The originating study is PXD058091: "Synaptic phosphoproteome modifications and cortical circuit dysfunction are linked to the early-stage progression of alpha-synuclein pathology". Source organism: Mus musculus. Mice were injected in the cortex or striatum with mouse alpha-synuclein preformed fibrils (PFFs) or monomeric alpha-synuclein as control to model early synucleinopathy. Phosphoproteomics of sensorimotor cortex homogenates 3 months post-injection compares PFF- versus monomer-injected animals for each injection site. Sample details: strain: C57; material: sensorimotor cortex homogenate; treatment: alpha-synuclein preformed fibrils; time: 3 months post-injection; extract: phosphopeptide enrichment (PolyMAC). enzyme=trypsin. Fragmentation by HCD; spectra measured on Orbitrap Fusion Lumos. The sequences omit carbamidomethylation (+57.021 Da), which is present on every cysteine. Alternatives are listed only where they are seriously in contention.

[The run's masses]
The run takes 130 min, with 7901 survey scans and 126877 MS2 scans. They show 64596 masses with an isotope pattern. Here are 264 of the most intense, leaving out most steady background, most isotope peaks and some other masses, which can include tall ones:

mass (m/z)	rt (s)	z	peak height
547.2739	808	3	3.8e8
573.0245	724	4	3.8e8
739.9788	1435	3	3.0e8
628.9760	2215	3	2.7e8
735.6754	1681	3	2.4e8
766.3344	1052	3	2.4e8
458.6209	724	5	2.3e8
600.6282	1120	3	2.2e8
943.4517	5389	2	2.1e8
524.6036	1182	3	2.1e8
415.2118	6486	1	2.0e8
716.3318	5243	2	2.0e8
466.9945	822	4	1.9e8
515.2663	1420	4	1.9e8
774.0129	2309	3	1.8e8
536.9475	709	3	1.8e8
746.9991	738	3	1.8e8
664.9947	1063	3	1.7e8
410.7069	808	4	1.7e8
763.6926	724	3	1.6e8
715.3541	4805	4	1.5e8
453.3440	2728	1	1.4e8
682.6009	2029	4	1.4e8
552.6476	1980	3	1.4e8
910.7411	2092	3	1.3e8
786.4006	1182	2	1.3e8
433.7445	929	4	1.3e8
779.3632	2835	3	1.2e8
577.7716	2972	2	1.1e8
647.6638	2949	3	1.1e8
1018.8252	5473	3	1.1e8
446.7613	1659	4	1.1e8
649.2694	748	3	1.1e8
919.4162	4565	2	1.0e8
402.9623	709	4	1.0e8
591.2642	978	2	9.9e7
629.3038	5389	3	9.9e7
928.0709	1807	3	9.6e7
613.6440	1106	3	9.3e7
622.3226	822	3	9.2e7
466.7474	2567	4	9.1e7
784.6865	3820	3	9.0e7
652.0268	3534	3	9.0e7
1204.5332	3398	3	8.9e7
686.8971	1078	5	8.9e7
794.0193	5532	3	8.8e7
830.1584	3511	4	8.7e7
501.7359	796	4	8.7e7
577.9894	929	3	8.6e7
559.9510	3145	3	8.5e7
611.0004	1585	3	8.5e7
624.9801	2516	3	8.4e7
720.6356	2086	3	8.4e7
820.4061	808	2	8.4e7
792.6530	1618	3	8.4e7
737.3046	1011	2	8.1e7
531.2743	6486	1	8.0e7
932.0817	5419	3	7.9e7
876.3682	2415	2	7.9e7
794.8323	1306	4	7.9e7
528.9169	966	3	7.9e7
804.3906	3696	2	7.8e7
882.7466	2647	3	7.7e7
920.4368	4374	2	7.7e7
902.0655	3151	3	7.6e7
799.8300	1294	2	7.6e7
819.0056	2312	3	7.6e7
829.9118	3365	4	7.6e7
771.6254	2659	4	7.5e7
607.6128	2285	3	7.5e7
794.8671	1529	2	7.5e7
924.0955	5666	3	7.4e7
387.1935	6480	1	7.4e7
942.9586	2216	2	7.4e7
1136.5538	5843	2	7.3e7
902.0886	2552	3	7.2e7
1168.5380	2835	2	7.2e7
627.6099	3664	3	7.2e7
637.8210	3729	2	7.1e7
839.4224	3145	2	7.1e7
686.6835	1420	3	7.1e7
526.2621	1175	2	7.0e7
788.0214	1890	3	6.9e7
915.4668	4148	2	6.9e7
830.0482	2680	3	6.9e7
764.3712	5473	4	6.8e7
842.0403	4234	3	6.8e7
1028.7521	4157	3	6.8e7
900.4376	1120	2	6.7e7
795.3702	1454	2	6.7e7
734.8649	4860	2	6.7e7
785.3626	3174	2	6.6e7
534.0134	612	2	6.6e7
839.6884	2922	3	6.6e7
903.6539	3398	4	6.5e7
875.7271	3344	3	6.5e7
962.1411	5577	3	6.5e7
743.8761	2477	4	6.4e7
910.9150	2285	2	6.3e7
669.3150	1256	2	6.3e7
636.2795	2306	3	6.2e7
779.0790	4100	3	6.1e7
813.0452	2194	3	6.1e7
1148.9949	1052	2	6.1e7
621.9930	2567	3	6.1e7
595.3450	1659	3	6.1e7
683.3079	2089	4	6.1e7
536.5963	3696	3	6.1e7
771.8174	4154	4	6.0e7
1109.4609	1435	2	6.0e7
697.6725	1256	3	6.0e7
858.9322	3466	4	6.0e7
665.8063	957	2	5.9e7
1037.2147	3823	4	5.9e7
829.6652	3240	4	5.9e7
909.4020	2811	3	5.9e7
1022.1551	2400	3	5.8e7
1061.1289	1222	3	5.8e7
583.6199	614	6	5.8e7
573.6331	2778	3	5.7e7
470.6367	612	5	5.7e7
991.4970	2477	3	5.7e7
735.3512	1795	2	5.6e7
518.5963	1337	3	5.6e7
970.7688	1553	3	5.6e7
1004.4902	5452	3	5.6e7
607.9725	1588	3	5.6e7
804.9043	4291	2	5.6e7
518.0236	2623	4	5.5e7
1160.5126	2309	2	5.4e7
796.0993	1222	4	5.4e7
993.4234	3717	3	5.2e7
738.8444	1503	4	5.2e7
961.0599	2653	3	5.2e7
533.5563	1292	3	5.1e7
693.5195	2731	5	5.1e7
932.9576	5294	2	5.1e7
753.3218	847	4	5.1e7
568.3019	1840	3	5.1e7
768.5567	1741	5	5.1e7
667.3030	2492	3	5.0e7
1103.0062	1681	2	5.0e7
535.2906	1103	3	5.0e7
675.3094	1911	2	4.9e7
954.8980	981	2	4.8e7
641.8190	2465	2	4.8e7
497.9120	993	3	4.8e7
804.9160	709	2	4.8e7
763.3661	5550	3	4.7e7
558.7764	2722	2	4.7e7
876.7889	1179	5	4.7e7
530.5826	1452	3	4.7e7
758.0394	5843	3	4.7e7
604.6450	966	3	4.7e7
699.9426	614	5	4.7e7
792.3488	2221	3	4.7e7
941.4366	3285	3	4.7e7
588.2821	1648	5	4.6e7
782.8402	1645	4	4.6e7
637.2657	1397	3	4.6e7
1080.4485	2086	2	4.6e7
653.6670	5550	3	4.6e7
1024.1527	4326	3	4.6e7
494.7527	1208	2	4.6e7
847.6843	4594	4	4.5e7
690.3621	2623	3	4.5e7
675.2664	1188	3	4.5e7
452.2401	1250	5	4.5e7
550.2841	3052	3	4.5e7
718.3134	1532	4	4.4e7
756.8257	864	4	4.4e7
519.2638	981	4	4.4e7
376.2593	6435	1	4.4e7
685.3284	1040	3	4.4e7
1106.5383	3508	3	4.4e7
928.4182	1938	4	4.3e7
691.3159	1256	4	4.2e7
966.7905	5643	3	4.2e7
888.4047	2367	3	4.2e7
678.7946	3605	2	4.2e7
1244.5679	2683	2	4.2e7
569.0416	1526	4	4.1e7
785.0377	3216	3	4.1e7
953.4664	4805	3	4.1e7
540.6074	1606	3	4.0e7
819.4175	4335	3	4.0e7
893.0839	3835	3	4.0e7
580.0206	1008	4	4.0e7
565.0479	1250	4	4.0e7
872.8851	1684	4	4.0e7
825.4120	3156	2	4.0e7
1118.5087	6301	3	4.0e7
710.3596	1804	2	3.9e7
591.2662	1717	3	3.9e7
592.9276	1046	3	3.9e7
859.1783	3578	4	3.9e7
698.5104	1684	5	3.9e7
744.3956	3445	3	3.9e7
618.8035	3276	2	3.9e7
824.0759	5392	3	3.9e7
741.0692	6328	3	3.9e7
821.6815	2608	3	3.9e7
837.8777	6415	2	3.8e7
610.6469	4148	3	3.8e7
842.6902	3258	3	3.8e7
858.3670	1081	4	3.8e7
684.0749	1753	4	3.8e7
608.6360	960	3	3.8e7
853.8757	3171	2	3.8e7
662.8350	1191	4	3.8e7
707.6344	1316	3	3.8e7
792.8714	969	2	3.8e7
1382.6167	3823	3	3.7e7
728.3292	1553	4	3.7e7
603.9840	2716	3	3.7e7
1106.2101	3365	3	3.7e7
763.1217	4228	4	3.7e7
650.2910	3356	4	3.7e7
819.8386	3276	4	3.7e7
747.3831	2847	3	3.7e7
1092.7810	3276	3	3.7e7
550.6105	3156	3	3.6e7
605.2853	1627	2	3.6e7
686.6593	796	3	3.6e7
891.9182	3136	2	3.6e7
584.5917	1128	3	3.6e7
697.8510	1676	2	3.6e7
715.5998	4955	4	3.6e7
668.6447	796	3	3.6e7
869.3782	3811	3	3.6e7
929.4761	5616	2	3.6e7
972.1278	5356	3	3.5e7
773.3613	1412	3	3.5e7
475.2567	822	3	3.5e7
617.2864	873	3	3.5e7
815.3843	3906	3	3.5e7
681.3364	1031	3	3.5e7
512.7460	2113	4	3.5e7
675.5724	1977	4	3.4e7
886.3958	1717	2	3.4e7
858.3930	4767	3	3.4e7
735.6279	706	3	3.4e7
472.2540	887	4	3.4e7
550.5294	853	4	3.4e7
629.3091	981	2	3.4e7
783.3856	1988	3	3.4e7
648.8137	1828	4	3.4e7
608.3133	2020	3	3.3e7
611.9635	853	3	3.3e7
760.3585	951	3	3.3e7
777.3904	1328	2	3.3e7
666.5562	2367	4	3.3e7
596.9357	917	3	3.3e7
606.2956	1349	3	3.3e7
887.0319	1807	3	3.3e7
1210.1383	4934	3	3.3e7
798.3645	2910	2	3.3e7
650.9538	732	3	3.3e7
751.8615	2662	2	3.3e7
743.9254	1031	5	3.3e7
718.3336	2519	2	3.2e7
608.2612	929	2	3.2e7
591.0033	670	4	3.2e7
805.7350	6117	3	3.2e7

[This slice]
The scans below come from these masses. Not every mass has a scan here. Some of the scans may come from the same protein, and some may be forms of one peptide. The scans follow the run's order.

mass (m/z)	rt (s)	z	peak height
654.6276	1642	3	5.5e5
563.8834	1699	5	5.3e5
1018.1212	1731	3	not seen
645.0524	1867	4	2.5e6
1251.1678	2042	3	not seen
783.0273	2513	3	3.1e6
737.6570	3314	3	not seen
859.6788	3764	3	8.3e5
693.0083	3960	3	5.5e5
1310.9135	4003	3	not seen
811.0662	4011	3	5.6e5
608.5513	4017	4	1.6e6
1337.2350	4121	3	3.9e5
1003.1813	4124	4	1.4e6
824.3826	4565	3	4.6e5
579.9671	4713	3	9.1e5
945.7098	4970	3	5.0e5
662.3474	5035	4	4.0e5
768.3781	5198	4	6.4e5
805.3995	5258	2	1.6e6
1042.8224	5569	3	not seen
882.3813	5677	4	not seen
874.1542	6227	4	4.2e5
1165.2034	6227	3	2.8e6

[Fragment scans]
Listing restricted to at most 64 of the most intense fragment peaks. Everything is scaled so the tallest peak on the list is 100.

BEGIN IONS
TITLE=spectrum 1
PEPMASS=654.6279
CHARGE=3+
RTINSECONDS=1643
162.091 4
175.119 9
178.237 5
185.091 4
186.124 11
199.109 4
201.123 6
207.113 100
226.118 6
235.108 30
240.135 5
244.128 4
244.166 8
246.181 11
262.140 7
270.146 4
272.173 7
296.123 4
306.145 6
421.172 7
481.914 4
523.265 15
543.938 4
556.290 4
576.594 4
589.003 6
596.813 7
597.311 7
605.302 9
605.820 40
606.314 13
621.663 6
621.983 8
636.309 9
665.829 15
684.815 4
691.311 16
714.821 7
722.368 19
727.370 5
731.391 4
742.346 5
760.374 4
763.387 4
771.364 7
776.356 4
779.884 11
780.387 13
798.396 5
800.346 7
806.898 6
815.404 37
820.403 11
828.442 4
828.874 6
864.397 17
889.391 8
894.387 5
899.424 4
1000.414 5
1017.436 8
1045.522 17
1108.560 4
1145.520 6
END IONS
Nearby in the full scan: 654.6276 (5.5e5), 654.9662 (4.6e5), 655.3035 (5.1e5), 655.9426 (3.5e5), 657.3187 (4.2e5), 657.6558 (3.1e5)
Proposed peptide: SFADIGKKQS(ph)EPNSMDK
ID confidence: 99%
Peak labels: 262.140 y2; 691.311 y6; 714.821 y12(2+); 771.364 y13(2+); 828.874 y14(2+); 864.397 y15(2+); 576.594 y15(3+); 235.108 b2; 306.145 b3; 421.172 b4; 684.815 b12(2+); 244.128 y2-H2O; 1017.436 y9-H3PO4; 1145.520 y10-H3PO4; 665.829 y12-H3PO4(2+); 722.368 y13-H3PO4(2+); 779.884 y14-H3PO4(2+); 815.404 y15-H3PO4(2+); 776.356 b14-H2O(2+); 207.113 a2; 186.124 int GK; 780.387 y14-H3PO4(2+) M+1

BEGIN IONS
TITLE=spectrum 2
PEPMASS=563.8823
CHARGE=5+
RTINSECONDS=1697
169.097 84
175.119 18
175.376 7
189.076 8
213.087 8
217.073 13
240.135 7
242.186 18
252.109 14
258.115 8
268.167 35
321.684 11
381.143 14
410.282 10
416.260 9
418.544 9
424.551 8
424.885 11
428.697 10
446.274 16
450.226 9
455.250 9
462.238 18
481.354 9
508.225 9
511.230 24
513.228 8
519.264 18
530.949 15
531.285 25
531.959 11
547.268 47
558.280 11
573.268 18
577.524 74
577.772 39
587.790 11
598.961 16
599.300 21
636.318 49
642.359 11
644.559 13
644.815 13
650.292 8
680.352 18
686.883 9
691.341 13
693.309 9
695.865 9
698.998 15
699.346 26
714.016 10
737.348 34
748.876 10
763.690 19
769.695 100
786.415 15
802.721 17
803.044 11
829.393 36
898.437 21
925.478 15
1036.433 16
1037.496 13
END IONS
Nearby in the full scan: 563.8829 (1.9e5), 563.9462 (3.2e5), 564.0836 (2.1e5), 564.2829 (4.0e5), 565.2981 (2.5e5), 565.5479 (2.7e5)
Proposed peptide: KIPAVPN(deam)GTAAHGEAEPHGGHSGPELQR
ID confidence: 80%
Peak labels: 175.119 y1; 416.260 y3; 642.359 y5; 321.684 y5(2+); 786.415 y7; 462.238 y8(2+); 1037.496 y10; 519.264 y10(2+); 587.790 y11(2+); 636.318 y12(2+); 424.551 y12(3+); 829.393 y16(2+); 598.961 y17(3+); 698.998 y21(3+); 737.348 y22(3+); 769.695 y23(3+); 802.721 y24(3+); 242.186 b2; 410.282 b4; 252.109 int HGG; 268.167 int PAV; 424.885 y12(3+) M+1; 599.300 y17(3+) M+1

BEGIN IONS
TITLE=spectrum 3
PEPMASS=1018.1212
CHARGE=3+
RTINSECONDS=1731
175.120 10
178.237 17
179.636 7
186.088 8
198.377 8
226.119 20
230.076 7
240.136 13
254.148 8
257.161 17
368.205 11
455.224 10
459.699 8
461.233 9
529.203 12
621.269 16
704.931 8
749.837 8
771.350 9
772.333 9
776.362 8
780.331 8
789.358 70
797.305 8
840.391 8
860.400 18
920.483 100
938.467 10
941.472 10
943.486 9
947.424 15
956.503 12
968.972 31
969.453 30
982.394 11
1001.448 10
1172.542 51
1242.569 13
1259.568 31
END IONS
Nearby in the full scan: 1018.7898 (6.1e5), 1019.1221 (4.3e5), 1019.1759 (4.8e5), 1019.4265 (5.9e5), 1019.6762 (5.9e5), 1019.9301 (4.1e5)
Proposed peptide: KQSEPNSMDKNAGQVVS(ph)PQSAPACAENK
ID confidence: 40%
Alternative assignments: KQS(ph)EPNSMDKNAGQVVSPQSAPACAENK - 25%; KQSEPNS(ph)MDKNAGQVVSPQSAPACAENK - 25%
Peak labels (top candidate): 461.233 y4; 621.269 y5; 789.358 y7; 860.400 y8; 947.424 y9; 1172.542 y11; 257.161 b2; 771.350 b7; 1259.568 b11; 772.333 y7-NH3; 240.136 b2-NH3; 455.224 b4-H2O; 749.837 b14-NH3(2+); 186.088 int NA; 226.119 int PQ

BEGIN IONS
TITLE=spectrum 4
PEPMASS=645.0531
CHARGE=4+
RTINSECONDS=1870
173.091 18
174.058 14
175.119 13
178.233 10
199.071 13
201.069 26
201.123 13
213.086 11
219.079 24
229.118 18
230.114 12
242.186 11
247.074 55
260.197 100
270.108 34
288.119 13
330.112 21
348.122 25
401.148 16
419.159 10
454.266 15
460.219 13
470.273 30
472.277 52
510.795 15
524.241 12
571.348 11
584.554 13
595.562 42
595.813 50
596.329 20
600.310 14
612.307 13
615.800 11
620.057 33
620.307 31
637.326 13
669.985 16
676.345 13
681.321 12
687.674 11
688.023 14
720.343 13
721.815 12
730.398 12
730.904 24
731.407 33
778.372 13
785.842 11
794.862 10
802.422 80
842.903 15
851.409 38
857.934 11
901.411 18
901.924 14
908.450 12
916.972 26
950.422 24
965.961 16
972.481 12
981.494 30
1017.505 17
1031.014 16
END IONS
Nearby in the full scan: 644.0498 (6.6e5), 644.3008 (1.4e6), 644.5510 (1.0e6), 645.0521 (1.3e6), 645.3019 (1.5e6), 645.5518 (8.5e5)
Proposed peptide: MDTAVETQPTCRS(ph)PSHKVPDLK
ID confidence: 75%
Alternative assignments: MDTAVETQPT(ph)CRSPSHKVPDLK - 10%; MDTAVETQPTCRSPS(ph)HKVPDLK - 5%
Peak labels (top candidate): 260.197 y2; 472.277 y4; 571.348 y5; 510.795 y9(2+); 851.409 y14(2+); 965.961 y16(2+); 720.343 y18(3+); 247.074 b2; 348.122 b3; 419.159 b4; 242.186 y2-H2O; 454.266 y4-H2O; 802.422 y14-H3PO4(2+); 842.903 y14-NH3(2+); 916.972 y16-H3PO4(2+); 981.494 y17-H3PO4(2+); 330.112 b3-H2O; 401.148 b4-H2O; 219.079 a2; 173.091 int TA; 201.123 int VE-CO; 213.086 int PD; 229.118 int VE; 230.114 int TQ; 270.108 int DTA-H2O; 288.119 int DTA

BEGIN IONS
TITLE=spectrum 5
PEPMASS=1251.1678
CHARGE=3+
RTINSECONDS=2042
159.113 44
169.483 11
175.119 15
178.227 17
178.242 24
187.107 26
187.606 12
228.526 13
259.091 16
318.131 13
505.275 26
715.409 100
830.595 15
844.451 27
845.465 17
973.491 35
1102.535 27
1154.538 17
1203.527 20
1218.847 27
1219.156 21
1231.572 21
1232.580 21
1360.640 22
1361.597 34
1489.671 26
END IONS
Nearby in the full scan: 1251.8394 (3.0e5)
Proposed peptide: SVS(ph)ETSEDKKDEESDEEEEEEEEEEPLGATTR
ID confidence: 25%
Alternative assignments: SVSETS(ph)EDKKDEESDEEEEEEEEEEPLGATTR - 25%; SVSETSEDKKDEES(ph)DEEEEEEEEEEPLGATTR - 20%; SVSET(ph)SEDKKDEESDEEEEEEEEEEPLGATTR - 15%
Peak labels (top candidate): 175.119 y1; 505.275 y5; 715.409 y7; 844.451 y8; 973.491 y9; 1102.535 y10; 1231.572 y11; 1360.640 y12; 1489.671 y13; 187.107 b2; 159.113 a2; 259.091 int EE; 318.131 int ETS; 1232.580 y11 M+1

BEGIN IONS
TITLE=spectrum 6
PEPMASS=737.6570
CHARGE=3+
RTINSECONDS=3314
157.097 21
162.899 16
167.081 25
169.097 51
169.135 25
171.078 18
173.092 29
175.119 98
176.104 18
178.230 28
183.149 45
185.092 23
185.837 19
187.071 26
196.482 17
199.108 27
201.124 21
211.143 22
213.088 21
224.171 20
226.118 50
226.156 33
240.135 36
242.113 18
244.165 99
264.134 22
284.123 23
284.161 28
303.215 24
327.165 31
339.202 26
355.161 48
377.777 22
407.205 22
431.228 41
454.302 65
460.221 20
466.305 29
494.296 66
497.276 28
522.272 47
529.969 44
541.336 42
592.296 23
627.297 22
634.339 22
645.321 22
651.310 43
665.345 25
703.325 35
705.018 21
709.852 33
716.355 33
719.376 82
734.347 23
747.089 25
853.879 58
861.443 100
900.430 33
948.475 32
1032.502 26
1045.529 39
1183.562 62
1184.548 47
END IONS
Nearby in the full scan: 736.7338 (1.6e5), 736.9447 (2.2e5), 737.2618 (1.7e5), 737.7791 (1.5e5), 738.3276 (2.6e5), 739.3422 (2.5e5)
Proposed peptide: EAPAGGSGDGLSS(ph)PSPLEYSPR
ID confidence: 55%
Alternative assignments: EAPAGGSGDGLS(ph)SPSPLEYSPR - 25%; EAPAGGS(ph)GDGLSSPSPLEYSPR - 10%
Peak labels (top candidate): 175.119 y1; 522.272 y4; 651.310 y5; 861.443 y7; 431.228 y7(2+); 948.475 y8; 1045.529 y9; 173.092 a2

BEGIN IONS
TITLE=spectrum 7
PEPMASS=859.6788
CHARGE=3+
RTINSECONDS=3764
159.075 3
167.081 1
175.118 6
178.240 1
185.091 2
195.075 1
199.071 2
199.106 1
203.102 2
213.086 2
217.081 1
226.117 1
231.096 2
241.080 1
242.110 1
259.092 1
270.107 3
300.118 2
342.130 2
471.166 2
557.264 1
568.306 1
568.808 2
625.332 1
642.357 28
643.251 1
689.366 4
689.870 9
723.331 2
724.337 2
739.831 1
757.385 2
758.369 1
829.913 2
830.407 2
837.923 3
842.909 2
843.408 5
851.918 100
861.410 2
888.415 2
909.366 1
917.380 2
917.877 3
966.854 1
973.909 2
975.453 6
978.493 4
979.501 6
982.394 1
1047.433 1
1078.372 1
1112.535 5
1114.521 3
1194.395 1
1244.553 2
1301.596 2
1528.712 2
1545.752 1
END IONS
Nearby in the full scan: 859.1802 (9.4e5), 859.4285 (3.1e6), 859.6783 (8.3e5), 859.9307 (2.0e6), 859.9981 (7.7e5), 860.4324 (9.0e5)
Proposed peptide: ASETEENGSDS(ph)FMHSMDPQLER
ID confidence: 30%
Alternative assignments: ASETEENGS(ph)DSFMHSMDPQLER - 30%; ASET(ph)EENGSDSFMHSMDPQLER - 20%; AS(ph)ETEENGSDSFMHSMDPQLER - 5%
Peak labels (top candidate): 175.118 y1; 642.357 y5; 757.385 y6; 888.415 y7; 975.453 y8; 1112.535 y9; 159.075 b2; 625.332 y5-NH3; 270.107 b3-H2O; 471.166 int HSMD

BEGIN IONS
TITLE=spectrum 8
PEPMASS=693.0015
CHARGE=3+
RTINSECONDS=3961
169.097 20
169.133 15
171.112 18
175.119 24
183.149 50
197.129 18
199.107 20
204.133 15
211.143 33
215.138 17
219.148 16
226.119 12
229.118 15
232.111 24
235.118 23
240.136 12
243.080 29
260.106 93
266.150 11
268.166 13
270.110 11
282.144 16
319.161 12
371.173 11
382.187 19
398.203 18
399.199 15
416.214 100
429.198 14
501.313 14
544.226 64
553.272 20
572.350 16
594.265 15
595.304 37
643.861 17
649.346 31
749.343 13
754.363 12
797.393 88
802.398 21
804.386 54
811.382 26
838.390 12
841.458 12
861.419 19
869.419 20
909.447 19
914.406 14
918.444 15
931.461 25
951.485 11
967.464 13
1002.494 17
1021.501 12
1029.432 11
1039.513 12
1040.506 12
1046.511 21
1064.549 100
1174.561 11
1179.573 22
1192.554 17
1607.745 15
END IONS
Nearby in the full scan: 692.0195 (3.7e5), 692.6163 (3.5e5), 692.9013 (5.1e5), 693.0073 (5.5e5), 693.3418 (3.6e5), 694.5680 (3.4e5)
Proposed peptide: not identified

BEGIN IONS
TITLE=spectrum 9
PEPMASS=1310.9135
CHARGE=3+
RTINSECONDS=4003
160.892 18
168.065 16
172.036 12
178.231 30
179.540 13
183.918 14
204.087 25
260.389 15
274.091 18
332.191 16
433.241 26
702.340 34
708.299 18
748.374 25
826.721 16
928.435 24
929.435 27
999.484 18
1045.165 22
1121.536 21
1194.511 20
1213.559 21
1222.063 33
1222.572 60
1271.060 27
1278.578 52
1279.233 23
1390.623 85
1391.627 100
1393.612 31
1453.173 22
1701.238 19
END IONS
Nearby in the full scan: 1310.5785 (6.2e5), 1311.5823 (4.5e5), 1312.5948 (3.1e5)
Proposed peptide: FEDYLREPAPGDPGCGPEELRPPSPAS(ph)PEGPDTGQK picked at isotope +1
ID confidence: 40%
Alternative assignments: FEDYLREPAPGDPGCGPEELRPPS(ph)PASPEGPDTGQK picked at isotope +1 - 20%
Peak labels (top candidate): 332.191 y3; 433.241 y4; 702.340 y7; 928.435 y9; 1121.536 b9; 1390.623 b12; 1391.627 y28-H3PO4(2+); 929.435 y9 M+1

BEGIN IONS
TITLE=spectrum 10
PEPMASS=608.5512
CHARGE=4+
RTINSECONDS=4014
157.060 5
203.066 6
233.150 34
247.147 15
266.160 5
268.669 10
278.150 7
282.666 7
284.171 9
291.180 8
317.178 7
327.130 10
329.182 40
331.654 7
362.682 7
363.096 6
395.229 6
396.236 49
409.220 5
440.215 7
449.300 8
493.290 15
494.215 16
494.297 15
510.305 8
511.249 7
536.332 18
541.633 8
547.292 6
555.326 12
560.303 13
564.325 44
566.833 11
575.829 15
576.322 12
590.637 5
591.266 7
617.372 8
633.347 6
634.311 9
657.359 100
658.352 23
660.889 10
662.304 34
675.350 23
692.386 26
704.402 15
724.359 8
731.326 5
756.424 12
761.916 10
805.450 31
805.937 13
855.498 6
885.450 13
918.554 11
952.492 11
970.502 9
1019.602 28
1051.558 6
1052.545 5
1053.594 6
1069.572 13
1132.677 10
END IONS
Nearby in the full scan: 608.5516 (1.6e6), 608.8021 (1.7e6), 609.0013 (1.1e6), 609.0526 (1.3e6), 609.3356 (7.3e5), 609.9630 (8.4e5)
Proposed peptide: RGLS(ph)PACSDSSTLTLIHSALHK
ID confidence: 99%
Peak labels: 284.171 y2; 555.326 y5; 692.386 y6; 918.554 y8; 1019.602 y9; 510.305 y9(2+); 1132.677 y10; 617.372 y11(2+); 660.889 y12(2+); 704.402 y13(2+); 761.916 y14(2+); 885.450 y16(2+); 590.637 y16(3+); 494.215 b4; 591.266 b5; 662.304 b6; 331.654 b6(2+); 266.160 y2-H2O; 396.236 b4-H3PO4; 493.290 b5-H3PO4; 247.147 b5-H3PO4(2+); 564.325 b6-H3PO4; 282.666 b6-H3PO4(2+); 724.359 b7-H3PO4; 362.682 b7-H3PO4(2+); 634.311 a6; 203.066 int SD; 363.096 int CSD; 409.220 int IHSA

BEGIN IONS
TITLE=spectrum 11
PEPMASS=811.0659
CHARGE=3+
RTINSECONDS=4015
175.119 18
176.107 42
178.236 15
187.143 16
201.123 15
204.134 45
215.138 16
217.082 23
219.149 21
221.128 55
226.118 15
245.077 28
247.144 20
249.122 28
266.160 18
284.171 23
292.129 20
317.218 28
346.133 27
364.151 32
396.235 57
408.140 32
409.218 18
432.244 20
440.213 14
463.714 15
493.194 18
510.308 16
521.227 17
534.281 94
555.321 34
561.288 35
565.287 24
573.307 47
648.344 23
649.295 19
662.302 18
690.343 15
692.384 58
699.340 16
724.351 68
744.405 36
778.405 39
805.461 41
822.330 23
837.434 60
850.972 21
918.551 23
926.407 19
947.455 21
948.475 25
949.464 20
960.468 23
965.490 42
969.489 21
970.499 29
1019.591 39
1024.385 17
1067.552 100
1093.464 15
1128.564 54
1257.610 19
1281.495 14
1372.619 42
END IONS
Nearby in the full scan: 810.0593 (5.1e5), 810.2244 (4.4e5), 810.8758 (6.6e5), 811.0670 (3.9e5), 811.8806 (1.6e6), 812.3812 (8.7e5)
Same neutral mass as scan 10, in a different charge state and at about the same time. Shared peaks include scan 10's b6, y2, y5, y6, y8, y9 and y9(2+).
Proposed peptide: RGLS(ph)PACSDSSTLTLIHSALHK
ID confidence: 99%
Peak labels: 284.171 y2; 555.321 y5; 692.384 y6; 805.461 y7; 918.551 y8; 1019.591 y9; 510.308 y9(2+); 969.489 y18(2+); 662.302 b6; 822.330 b7; 1024.385 b9; 266.160 y2-H2O; 960.468 y18-H2O(2+); 396.235 b4-H3PO4; 247.144 b5-H3PO4(2+); 724.351 b7-H3PO4; 926.407 b9-H3PO4; 463.714 b9-H3PO4(2+); 1281.495 b12-H2O; 778.405 precursor-H3PO4(3+); 409.218 int IHSA
Probable second peptide in the scan: FTDEYQLYEDIGK [z=2] - 204.134 y2; 249.122 b2; 317.218 y3; 364.151 b3; 432.244 y4; 493.194 b4; 561.288 y5; 837.434 y7; 965.490 y8; 1372.619 y11

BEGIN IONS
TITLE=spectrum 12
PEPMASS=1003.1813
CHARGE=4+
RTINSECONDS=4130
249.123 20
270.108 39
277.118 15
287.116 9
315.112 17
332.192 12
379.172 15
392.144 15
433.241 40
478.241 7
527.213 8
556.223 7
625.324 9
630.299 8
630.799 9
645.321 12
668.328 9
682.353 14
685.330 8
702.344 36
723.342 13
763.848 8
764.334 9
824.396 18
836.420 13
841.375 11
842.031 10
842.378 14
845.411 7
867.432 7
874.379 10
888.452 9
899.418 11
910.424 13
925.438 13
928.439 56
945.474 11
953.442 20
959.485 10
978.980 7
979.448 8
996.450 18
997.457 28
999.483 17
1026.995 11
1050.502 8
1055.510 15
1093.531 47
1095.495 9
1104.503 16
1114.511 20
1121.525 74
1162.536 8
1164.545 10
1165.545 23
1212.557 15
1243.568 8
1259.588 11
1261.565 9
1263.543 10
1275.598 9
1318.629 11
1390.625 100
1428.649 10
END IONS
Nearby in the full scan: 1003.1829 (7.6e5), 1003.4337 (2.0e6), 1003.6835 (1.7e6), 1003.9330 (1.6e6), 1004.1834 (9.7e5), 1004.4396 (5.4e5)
Proposed peptide: FEDYLREPAPGDPGCGPEELRPPS(ph)PAS(ph)PEGPDTGQK
ID confidence: 90%
Peak labels: 332.192 y3; 433.241 y4; 645.321 y6; 702.344 y7; 928.439 y9; 1263.543 y12; 277.118 b2; 392.144 b3; 824.396 b6; 953.442 b7; 1050.502 b8; 1121.525 b9; 1275.598 b11; 1390.625 b12; 910.424 y9-H2O; 997.457 y10-H3PO4; 1165.545 y12-H3PO4; 1261.565 y24-H3PO4(2+); 1104.503 b9-NH3; 763.848 b14-H2O(2+); 764.334 b14-NH3(2+); 249.123 a2; 925.438 a7; 1093.531 a9; 270.108 int PGD; 315.112 int PGC

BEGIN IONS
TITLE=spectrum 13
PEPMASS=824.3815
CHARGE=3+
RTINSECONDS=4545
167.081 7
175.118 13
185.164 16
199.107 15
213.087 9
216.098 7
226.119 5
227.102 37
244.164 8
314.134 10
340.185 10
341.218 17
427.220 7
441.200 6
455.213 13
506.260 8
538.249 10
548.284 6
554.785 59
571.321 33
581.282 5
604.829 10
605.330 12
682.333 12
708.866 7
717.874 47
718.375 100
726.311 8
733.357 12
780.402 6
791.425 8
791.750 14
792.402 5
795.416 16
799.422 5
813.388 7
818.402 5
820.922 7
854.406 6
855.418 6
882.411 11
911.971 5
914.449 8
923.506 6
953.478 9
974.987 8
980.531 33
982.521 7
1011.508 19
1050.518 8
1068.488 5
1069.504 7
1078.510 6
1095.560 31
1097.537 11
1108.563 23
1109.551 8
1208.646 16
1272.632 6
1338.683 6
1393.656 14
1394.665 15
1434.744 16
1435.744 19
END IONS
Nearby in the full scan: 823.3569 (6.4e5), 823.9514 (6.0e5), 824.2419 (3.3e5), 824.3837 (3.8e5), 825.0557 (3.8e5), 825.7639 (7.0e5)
Proposed peptide: SQPPS(ph)PGLIAS(ph)PAPPDLDPEAVR
ID confidence: 80%
Alternative assignments: S(ph)QPPSPGLIAS(ph)PAPPDLDPEAVR - 5%
Peak labels (top candidate): 175.118 y1; 571.321 y5; 799.422 y7; 914.449 y8; 1011.508 y9; 506.260 y9(2+); 1108.563 y10; 554.785 y10(2+); 216.098 b2; 708.866 y14-H3PO4(2+); 441.200 int PDLD; 455.213 int LDPE; 538.249 int PPDLD

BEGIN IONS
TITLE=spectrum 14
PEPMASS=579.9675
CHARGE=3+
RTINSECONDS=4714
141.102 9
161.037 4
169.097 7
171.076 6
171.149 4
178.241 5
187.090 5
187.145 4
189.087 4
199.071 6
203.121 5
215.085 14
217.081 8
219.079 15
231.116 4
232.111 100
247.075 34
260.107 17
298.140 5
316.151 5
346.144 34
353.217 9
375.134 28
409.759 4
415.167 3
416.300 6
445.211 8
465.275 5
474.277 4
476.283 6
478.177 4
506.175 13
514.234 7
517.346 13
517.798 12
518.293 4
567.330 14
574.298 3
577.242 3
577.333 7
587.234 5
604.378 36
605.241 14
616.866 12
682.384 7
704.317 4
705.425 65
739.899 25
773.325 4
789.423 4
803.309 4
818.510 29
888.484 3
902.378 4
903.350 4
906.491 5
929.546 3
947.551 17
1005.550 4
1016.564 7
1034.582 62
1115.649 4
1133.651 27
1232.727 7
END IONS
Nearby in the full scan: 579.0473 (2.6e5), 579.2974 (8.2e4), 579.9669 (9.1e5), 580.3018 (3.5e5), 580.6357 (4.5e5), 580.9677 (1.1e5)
Proposed peptide: CVDMVVSELTSTIRK
ID confidence: 99%
Peak labels: 416.300 y3; 517.346 y4; 604.378 y5; 705.425 y6; 353.217 y6(2+); 818.510 y7; 409.759 y7(2+); 947.551 y8; 474.277 y8(2+); 1034.582 y9; 517.798 y9(2+); 1133.651 y10; 567.330 y10(2+); 1232.727 y11; 616.866 y11(2+); 682.384 y12(2+); 739.899 y13(2+); 260.107 b2; 375.134 b3; 506.175 b4; 605.241 b5; 704.317 b6; 929.546 y8-H2O; 465.275 y8-H2O(2+); 1016.564 y9-H2O; 1115.649 y10-H2O; 587.234 b5-H2O; 773.325 b7-H2O; 902.378 b8-H2O; 232.111 a2; 478.177 a4; 574.298 precursor-NH3(3+); 171.076 int TS-H2O; 189.087 int TS; 199.071 int SE-H2O; 203.121 int MV-CO; 217.081 int SE; 219.079 int DM-CO; 231.116 int MV; 247.075 int DM; 298.140 int VSE-H2O; 316.151 int VSE; 346.144 int VDM; 445.211 int VDMV

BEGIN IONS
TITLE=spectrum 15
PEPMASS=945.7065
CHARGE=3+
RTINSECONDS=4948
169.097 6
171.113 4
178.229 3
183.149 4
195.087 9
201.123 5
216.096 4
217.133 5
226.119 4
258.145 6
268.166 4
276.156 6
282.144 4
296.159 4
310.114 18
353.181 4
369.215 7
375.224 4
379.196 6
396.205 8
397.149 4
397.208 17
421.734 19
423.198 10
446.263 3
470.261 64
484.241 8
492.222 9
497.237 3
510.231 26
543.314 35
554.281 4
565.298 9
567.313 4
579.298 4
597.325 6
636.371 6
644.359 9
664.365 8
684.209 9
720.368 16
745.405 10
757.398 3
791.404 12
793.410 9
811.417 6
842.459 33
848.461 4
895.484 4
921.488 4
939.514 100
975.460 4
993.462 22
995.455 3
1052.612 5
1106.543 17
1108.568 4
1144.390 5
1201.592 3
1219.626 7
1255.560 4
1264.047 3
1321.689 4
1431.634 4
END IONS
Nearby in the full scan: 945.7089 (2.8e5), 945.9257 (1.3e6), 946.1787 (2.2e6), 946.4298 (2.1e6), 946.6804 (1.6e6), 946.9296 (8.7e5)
Proposed peptide: unidentified

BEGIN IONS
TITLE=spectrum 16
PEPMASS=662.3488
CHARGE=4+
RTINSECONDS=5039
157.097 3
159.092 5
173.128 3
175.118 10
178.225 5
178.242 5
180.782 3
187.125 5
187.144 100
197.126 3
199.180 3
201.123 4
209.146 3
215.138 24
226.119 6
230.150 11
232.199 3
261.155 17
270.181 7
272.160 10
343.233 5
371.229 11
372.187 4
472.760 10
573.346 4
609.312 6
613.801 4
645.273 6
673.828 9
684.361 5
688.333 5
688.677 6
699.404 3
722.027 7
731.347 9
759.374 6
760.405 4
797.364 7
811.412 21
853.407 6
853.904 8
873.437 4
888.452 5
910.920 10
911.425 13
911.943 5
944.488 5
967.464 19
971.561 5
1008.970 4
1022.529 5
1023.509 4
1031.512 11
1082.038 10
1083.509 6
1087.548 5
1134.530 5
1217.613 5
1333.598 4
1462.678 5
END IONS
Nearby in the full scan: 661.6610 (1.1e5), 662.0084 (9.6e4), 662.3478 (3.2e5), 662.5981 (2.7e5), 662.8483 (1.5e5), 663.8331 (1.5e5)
Proposed peptide: TIGVITKLDLMDEGTDARDVLENK
ID confidence: 99%
Peak labels: 261.155 y2; 472.760 y8(2+); 1217.613 y11; 609.312 y11(2+); 673.828 y12(2+); 731.347 y13(2+); 853.407 y15(2+); 910.920 y16(2+); 967.464 y17(2+); 1031.512 y18(2+); 1082.038 y19(2+); 759.374 y20(3+); 811.412 y22(3+); 215.138 b2; 272.160 b3; 371.229 b4; 372.187 y3-H2O; 197.126 b2-H2O; 187.144 a2; 343.233 a4; 157.097 int GV; 230.150 int TK; 270.181 int IGV; 853.904 y15(2+) M+1; 911.425 y16(2+) M+1

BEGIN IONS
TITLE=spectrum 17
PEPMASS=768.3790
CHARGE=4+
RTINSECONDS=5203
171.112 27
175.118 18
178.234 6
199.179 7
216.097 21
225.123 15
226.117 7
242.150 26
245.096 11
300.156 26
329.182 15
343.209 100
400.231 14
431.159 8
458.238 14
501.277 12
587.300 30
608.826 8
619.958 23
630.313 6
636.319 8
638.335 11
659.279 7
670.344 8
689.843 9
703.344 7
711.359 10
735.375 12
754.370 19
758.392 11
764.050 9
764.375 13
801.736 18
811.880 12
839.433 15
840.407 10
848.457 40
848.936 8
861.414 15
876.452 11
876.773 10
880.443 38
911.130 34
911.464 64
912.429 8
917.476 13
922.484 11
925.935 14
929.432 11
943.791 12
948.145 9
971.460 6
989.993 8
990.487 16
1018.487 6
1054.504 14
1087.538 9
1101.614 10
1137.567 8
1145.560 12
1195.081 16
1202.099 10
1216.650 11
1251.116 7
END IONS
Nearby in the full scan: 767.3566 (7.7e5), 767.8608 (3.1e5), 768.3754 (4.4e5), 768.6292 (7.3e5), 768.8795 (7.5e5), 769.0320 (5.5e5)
Proposed peptide: LQSQLLS(ph)IEKEVDEYKNFRPDDPAR
ID confidence: 98%
Peak labels: 175.118 y1; 343.209 y3; 458.238 y4; 1087.538 y9; 689.843 y11(2+); 754.370 y12(2+); 811.880 y13(2+); 861.414 y14(2+); 925.935 y15(2+); 989.993 y16(2+); 1054.504 y17(2+); 703.344 y17(3+); 943.791 y23(3+); 242.150 b2; 329.182 b3; 1145.560 y19-H3PO4(2+); 1202.099 y20-H3PO4(2+); 225.123 b2-NH3; 990.487 y16(2+) M+1

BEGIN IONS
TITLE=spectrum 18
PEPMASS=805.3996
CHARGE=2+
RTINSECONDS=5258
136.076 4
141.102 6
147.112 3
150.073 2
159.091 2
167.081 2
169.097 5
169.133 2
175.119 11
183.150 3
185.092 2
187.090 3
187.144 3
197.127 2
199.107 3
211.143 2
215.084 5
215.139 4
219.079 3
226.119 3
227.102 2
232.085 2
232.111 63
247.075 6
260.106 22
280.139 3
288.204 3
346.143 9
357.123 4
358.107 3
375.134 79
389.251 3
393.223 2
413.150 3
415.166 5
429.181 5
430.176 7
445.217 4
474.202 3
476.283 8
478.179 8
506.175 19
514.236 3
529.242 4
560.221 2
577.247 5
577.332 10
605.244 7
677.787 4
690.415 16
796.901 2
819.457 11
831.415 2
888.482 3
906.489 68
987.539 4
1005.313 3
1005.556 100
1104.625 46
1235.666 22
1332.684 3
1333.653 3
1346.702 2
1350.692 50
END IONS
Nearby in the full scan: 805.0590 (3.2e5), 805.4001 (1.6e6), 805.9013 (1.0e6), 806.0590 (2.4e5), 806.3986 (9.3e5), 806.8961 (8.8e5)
Relative to scan 14, this peptide measures about 128.10 Da lighter. Recurring here: scan 14's b2, b3, b4 and b5. Shifted by that mass: scan 14's y3 to 288.204 (y2 here), y4 to 389.251 (y3 here), y5 to 476.283 (y4 here), y6 to 577.332 (y5 here), y7 to 690.415 (y6 here).
Proposed peptide: CVDMVVSELTSTIR
ID confidence: 99%
Peak labels: 175.119 y1; 288.204 y2; 389.251 y3; 476.283 y4; 577.332 y5; 690.415 y6; 819.457 y7; 906.489 y8; 1005.556 y9; 1104.625 y10; 1235.666 y11; 1350.692 y12; 260.106 b2; 375.134 b3; 506.175 b4; 605.244 b5; 888.482 y8-H2O; 987.539 y9-H2O; 1332.684 y12-H2O; 357.123 b3-H2O; 232.111 a2; 478.179 a4; 577.247 a5; 187.144 int LT-CO; 197.127 int LT-H2O; 215.139 int LT; 219.079 int DM-CO; 247.075 int DM; 346.143 int VDM

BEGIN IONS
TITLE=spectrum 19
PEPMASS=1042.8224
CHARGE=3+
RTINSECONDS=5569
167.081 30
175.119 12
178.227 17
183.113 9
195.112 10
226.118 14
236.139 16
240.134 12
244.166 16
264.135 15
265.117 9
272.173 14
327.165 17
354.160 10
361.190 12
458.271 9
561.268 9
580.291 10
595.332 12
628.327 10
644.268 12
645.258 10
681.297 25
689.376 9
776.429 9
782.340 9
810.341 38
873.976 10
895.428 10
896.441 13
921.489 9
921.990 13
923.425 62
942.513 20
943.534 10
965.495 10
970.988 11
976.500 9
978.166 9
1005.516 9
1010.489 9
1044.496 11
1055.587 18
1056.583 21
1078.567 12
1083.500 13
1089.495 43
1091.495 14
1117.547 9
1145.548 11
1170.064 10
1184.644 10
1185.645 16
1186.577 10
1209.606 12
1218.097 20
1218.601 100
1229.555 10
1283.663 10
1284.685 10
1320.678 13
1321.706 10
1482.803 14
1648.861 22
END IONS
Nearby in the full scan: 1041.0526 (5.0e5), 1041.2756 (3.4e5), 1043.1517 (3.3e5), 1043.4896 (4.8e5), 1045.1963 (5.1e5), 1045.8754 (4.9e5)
Proposed peptide: FRDFDELPS(ph)PPPS(ph)PTVEISFLHSVPR
ID confidence: 75%
Alternative assignments: FRDFDELPS(ph)PPPSPT(ph)VEISFLHSVPR - 15%
Peak labels (top candidate): 175.119 y1; 272.173 y2; 458.271 y4; 595.332 y5; 942.513 y8; 1184.644 y10; 681.297 b5; 810.341 b6; 923.425 b7; 921.489 y17-H3PO4(2+); 1089.495 b9-H3PO4; 895.428 a7; 921.990 y17-H3PO4(2+) M+1

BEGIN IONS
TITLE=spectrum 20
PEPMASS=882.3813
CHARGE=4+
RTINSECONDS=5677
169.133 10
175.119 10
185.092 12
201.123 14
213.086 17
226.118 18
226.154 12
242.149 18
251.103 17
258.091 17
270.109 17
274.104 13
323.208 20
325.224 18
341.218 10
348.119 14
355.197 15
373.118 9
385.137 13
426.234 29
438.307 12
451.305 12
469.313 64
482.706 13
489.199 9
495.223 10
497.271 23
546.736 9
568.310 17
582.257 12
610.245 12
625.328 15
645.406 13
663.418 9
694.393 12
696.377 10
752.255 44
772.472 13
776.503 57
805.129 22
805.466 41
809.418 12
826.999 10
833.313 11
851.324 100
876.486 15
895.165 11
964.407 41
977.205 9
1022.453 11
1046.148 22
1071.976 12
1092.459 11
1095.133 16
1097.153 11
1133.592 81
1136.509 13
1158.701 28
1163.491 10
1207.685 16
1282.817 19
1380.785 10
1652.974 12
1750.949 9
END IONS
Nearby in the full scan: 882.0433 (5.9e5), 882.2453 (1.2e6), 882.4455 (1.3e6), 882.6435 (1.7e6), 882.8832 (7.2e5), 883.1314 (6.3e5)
Proposed peptide: (ac)-VDYSVWDHIEVS(ph)DDEDETHPNIDTASLFR
ID confidence: 65%
Alternative assignments: (ac)-VDYSVWDHIEVSDDEDET(ph)HPNIDTASLFR - 25%
Peak labels (top candidate): 175.119 y1; 694.393 y6; 809.418 y7; 1133.592 y10; 1022.453 y18-H3PO4(2+); 1071.976 y19-H3PO4(2+); 1136.509 y20-H3PO4(2+); 489.199 b4-H2O

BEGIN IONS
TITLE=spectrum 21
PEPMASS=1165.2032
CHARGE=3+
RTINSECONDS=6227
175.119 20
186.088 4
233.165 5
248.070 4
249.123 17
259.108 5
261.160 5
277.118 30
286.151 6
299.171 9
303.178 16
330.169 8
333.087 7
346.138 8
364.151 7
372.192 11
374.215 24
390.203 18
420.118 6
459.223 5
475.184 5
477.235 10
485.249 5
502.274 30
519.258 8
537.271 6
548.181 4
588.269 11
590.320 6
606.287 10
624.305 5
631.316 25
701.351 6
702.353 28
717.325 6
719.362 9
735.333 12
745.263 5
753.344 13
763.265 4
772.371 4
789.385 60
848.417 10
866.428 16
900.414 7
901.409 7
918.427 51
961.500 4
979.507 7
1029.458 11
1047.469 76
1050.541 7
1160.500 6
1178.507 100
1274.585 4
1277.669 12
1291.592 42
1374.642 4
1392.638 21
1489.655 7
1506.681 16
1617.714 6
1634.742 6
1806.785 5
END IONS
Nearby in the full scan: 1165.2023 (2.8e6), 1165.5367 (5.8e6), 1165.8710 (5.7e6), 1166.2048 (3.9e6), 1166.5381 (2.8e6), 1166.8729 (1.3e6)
Proposed peptide: EFIFSELLANLYSCGDQNTLMEESAEQAQR
ID confidence: 99%
Peak labels: 175.119 y1; 303.178 y2; 374.215 y3; 502.274 y4; 631.316 y5; 702.353 y6; 789.385 y7; 918.427 y8; 1047.469 y9; 1178.507 y10; 1291.592 y11; 1392.638 y12; 1506.681 y13; 1634.742 y14; 1806.785 y16; 277.118 b2; 390.203 b3; 537.271 b4; 624.305 b5; 753.344 b6; 866.428 b7; 979.507 b8; 1050.541 b9; 1277.669 b11; 286.151 y2-NH3; 485.249 y4-NH3; 900.414 y8-H2O; 901.409 y8-NH3; 1029.458 y9-H2O; 1160.500 y10-H2O; 1374.642 y12-H2O; 1489.655 y13-NH3; 1617.714 y14-NH3; 259.108 b2-H2O; 372.192 b3-H2O; 519.258 b4-H2O; 606.287 b5-H2O; 735.333 b6-H2O; 848.417 b7-H2O; 961.500 b8-H2O; 249.123 a2; 186.088 int AN; 233.165 int FI-CO; 248.070 int SC; 261.160 int FI; 299.171 int LAN; 333.087 int CGD; 346.138 int FSE-H2O; 364.151 int FSE; 420.118 int SCGD; 477.235 int IFSE

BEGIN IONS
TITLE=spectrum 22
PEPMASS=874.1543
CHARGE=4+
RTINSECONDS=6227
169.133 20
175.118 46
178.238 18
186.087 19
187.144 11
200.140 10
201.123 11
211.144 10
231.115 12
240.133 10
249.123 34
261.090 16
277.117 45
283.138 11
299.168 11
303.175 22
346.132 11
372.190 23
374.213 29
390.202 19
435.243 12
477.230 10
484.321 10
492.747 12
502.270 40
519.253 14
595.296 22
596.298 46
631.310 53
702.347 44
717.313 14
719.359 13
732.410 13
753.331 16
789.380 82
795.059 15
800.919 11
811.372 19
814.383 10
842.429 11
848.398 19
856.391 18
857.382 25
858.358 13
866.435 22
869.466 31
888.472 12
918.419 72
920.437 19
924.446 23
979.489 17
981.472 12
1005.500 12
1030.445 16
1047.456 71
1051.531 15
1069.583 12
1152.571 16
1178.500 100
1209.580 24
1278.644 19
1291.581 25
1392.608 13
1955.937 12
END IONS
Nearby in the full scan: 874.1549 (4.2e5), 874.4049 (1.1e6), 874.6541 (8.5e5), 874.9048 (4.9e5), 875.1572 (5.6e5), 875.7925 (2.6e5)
The same neutral mass as scan 21, in a different charge state and at about the same time. Recurring here: that scan's y4, y5, y6, y7, y8, y9, y10 and y11.
Proposed peptide: EFIFSELLANLYSCGDQNTLMEESAEQAQR
ID confidence: 99%
Peak labels: 175.118 y1; 303.175 y2; 374.213 y3; 502.270 y4; 631.310 y5; 702.347 y6; 789.380 y7; 918.419 y8; 1047.456 y9; 1178.500 y10; 1291.581 y11; 277.117 b2; 390.202 b3; 753.331 b6; 1030.445 y9-NH3; 372.190 b3-H2O; 519.253 b4-H2O; 249.123 a2; 186.087 int AN; 261.090 int ME; 299.168 int LAN; 477.230 int IFSE

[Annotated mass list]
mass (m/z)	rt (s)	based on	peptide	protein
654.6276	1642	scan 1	SFADIGKKQS(ph)EPNSMDK	Slc4a10
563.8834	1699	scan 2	KIPAVPN(deam)GTAAHGEAEPHGGHSGPELQR (uncertain)	Slc4a10, if the peptide is right
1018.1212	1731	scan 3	KQSEPNSMDKNAGQVVS(ph)PQSAPACAENK (site uncertain)	Slc4a10
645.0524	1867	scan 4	MDTAVETQPTCRS(ph)PSHKVPDLK (site uncertain)	Chrna4
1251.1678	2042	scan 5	SVS(ph)ETSEDKKDEESDEEEEEEEEEEPLGATTR (site uncertain)	Bod1l
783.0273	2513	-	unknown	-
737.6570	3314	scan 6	EAPAGGSGDGLSS(ph)PSPLEYSPR (site uncertain)	Crocc
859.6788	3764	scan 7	ASETEENGSDS(ph)FMHSMDPQLER (site uncertain)	Dnm1
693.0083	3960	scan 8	unknown	-
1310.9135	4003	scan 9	FEDYLREPAPGDPGCGPEELRPPSPAS(ph)PEGPDTGQK picked at isotope +1 (only a guess)	Oxr1, if the peptide is right
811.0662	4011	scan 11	RGLS(ph)PACSDSSTLTLIHSALHK	Crocc
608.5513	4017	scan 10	RGLS(ph)PACSDSSTLTLIHSALHK	Crocc
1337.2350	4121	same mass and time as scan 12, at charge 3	FEDYLREPAPGDPGCGPEELRPPS(ph)PAS(ph)PEGPDTGQK	Oxr1
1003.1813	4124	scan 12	FEDYLREPAPGDPGCGPEELRPPS(ph)PAS(ph)PEGPDTGQK	Oxr1
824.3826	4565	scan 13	SQPPS(ph)PGLIAS(ph)PAPPDLDPEAVR (site uncertain)	Crocc
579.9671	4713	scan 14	CVDMVVSELTSTIRK	a variant or close relative of Dnm1
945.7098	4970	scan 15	unknown	-
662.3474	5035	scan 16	TIGVITKLDLMDEGTDARDVLENK	Dnm1 (or a close relative)
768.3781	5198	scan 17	LQSQLLS(ph)IEKEVDEYKNFRPDDPAR	Dnm1
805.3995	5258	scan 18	CVDMVVSELTSTIR	a variant or close relative of Dnm1
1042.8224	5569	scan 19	FRDFDELPS(ph)PPPS(ph)PTVEISFLHSVPR (site uncertain)	Gpr165
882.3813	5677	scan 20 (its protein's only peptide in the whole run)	(ac)-VDYSVWDHIEVS(ph)DDEDETHPNIDTASLFR (site uncertain)	Cdc37 (rests on one peptide)
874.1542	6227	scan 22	EFIFSELLANLYSCGDQNTLMEESAEQAQR	Dnm1
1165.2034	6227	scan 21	EFIFSELLANLYSCGDQNTLMEESAEQAQR	Dnm1

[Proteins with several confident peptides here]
- Scans 1 and 3: 2 peptides of Sodium-driven chloride bicarbonate exchanger (Slc4a10, Q5DTL9). These scans cover residues 238-272 of its 1118 residues. Scan 2 may belong here too.
- Scans 6, 10, 11 and 13: 3 peptides of Rootletin (Crocc, Q8CJ40). These scans cover residues 510-531 and 1457-1501 of its 2009 residues.
- Scans 7, 14, 16, 17, 18, 21 and 22: 6 peptides of Dynamin-1 (Dnm1, P39053) or of its close relatives.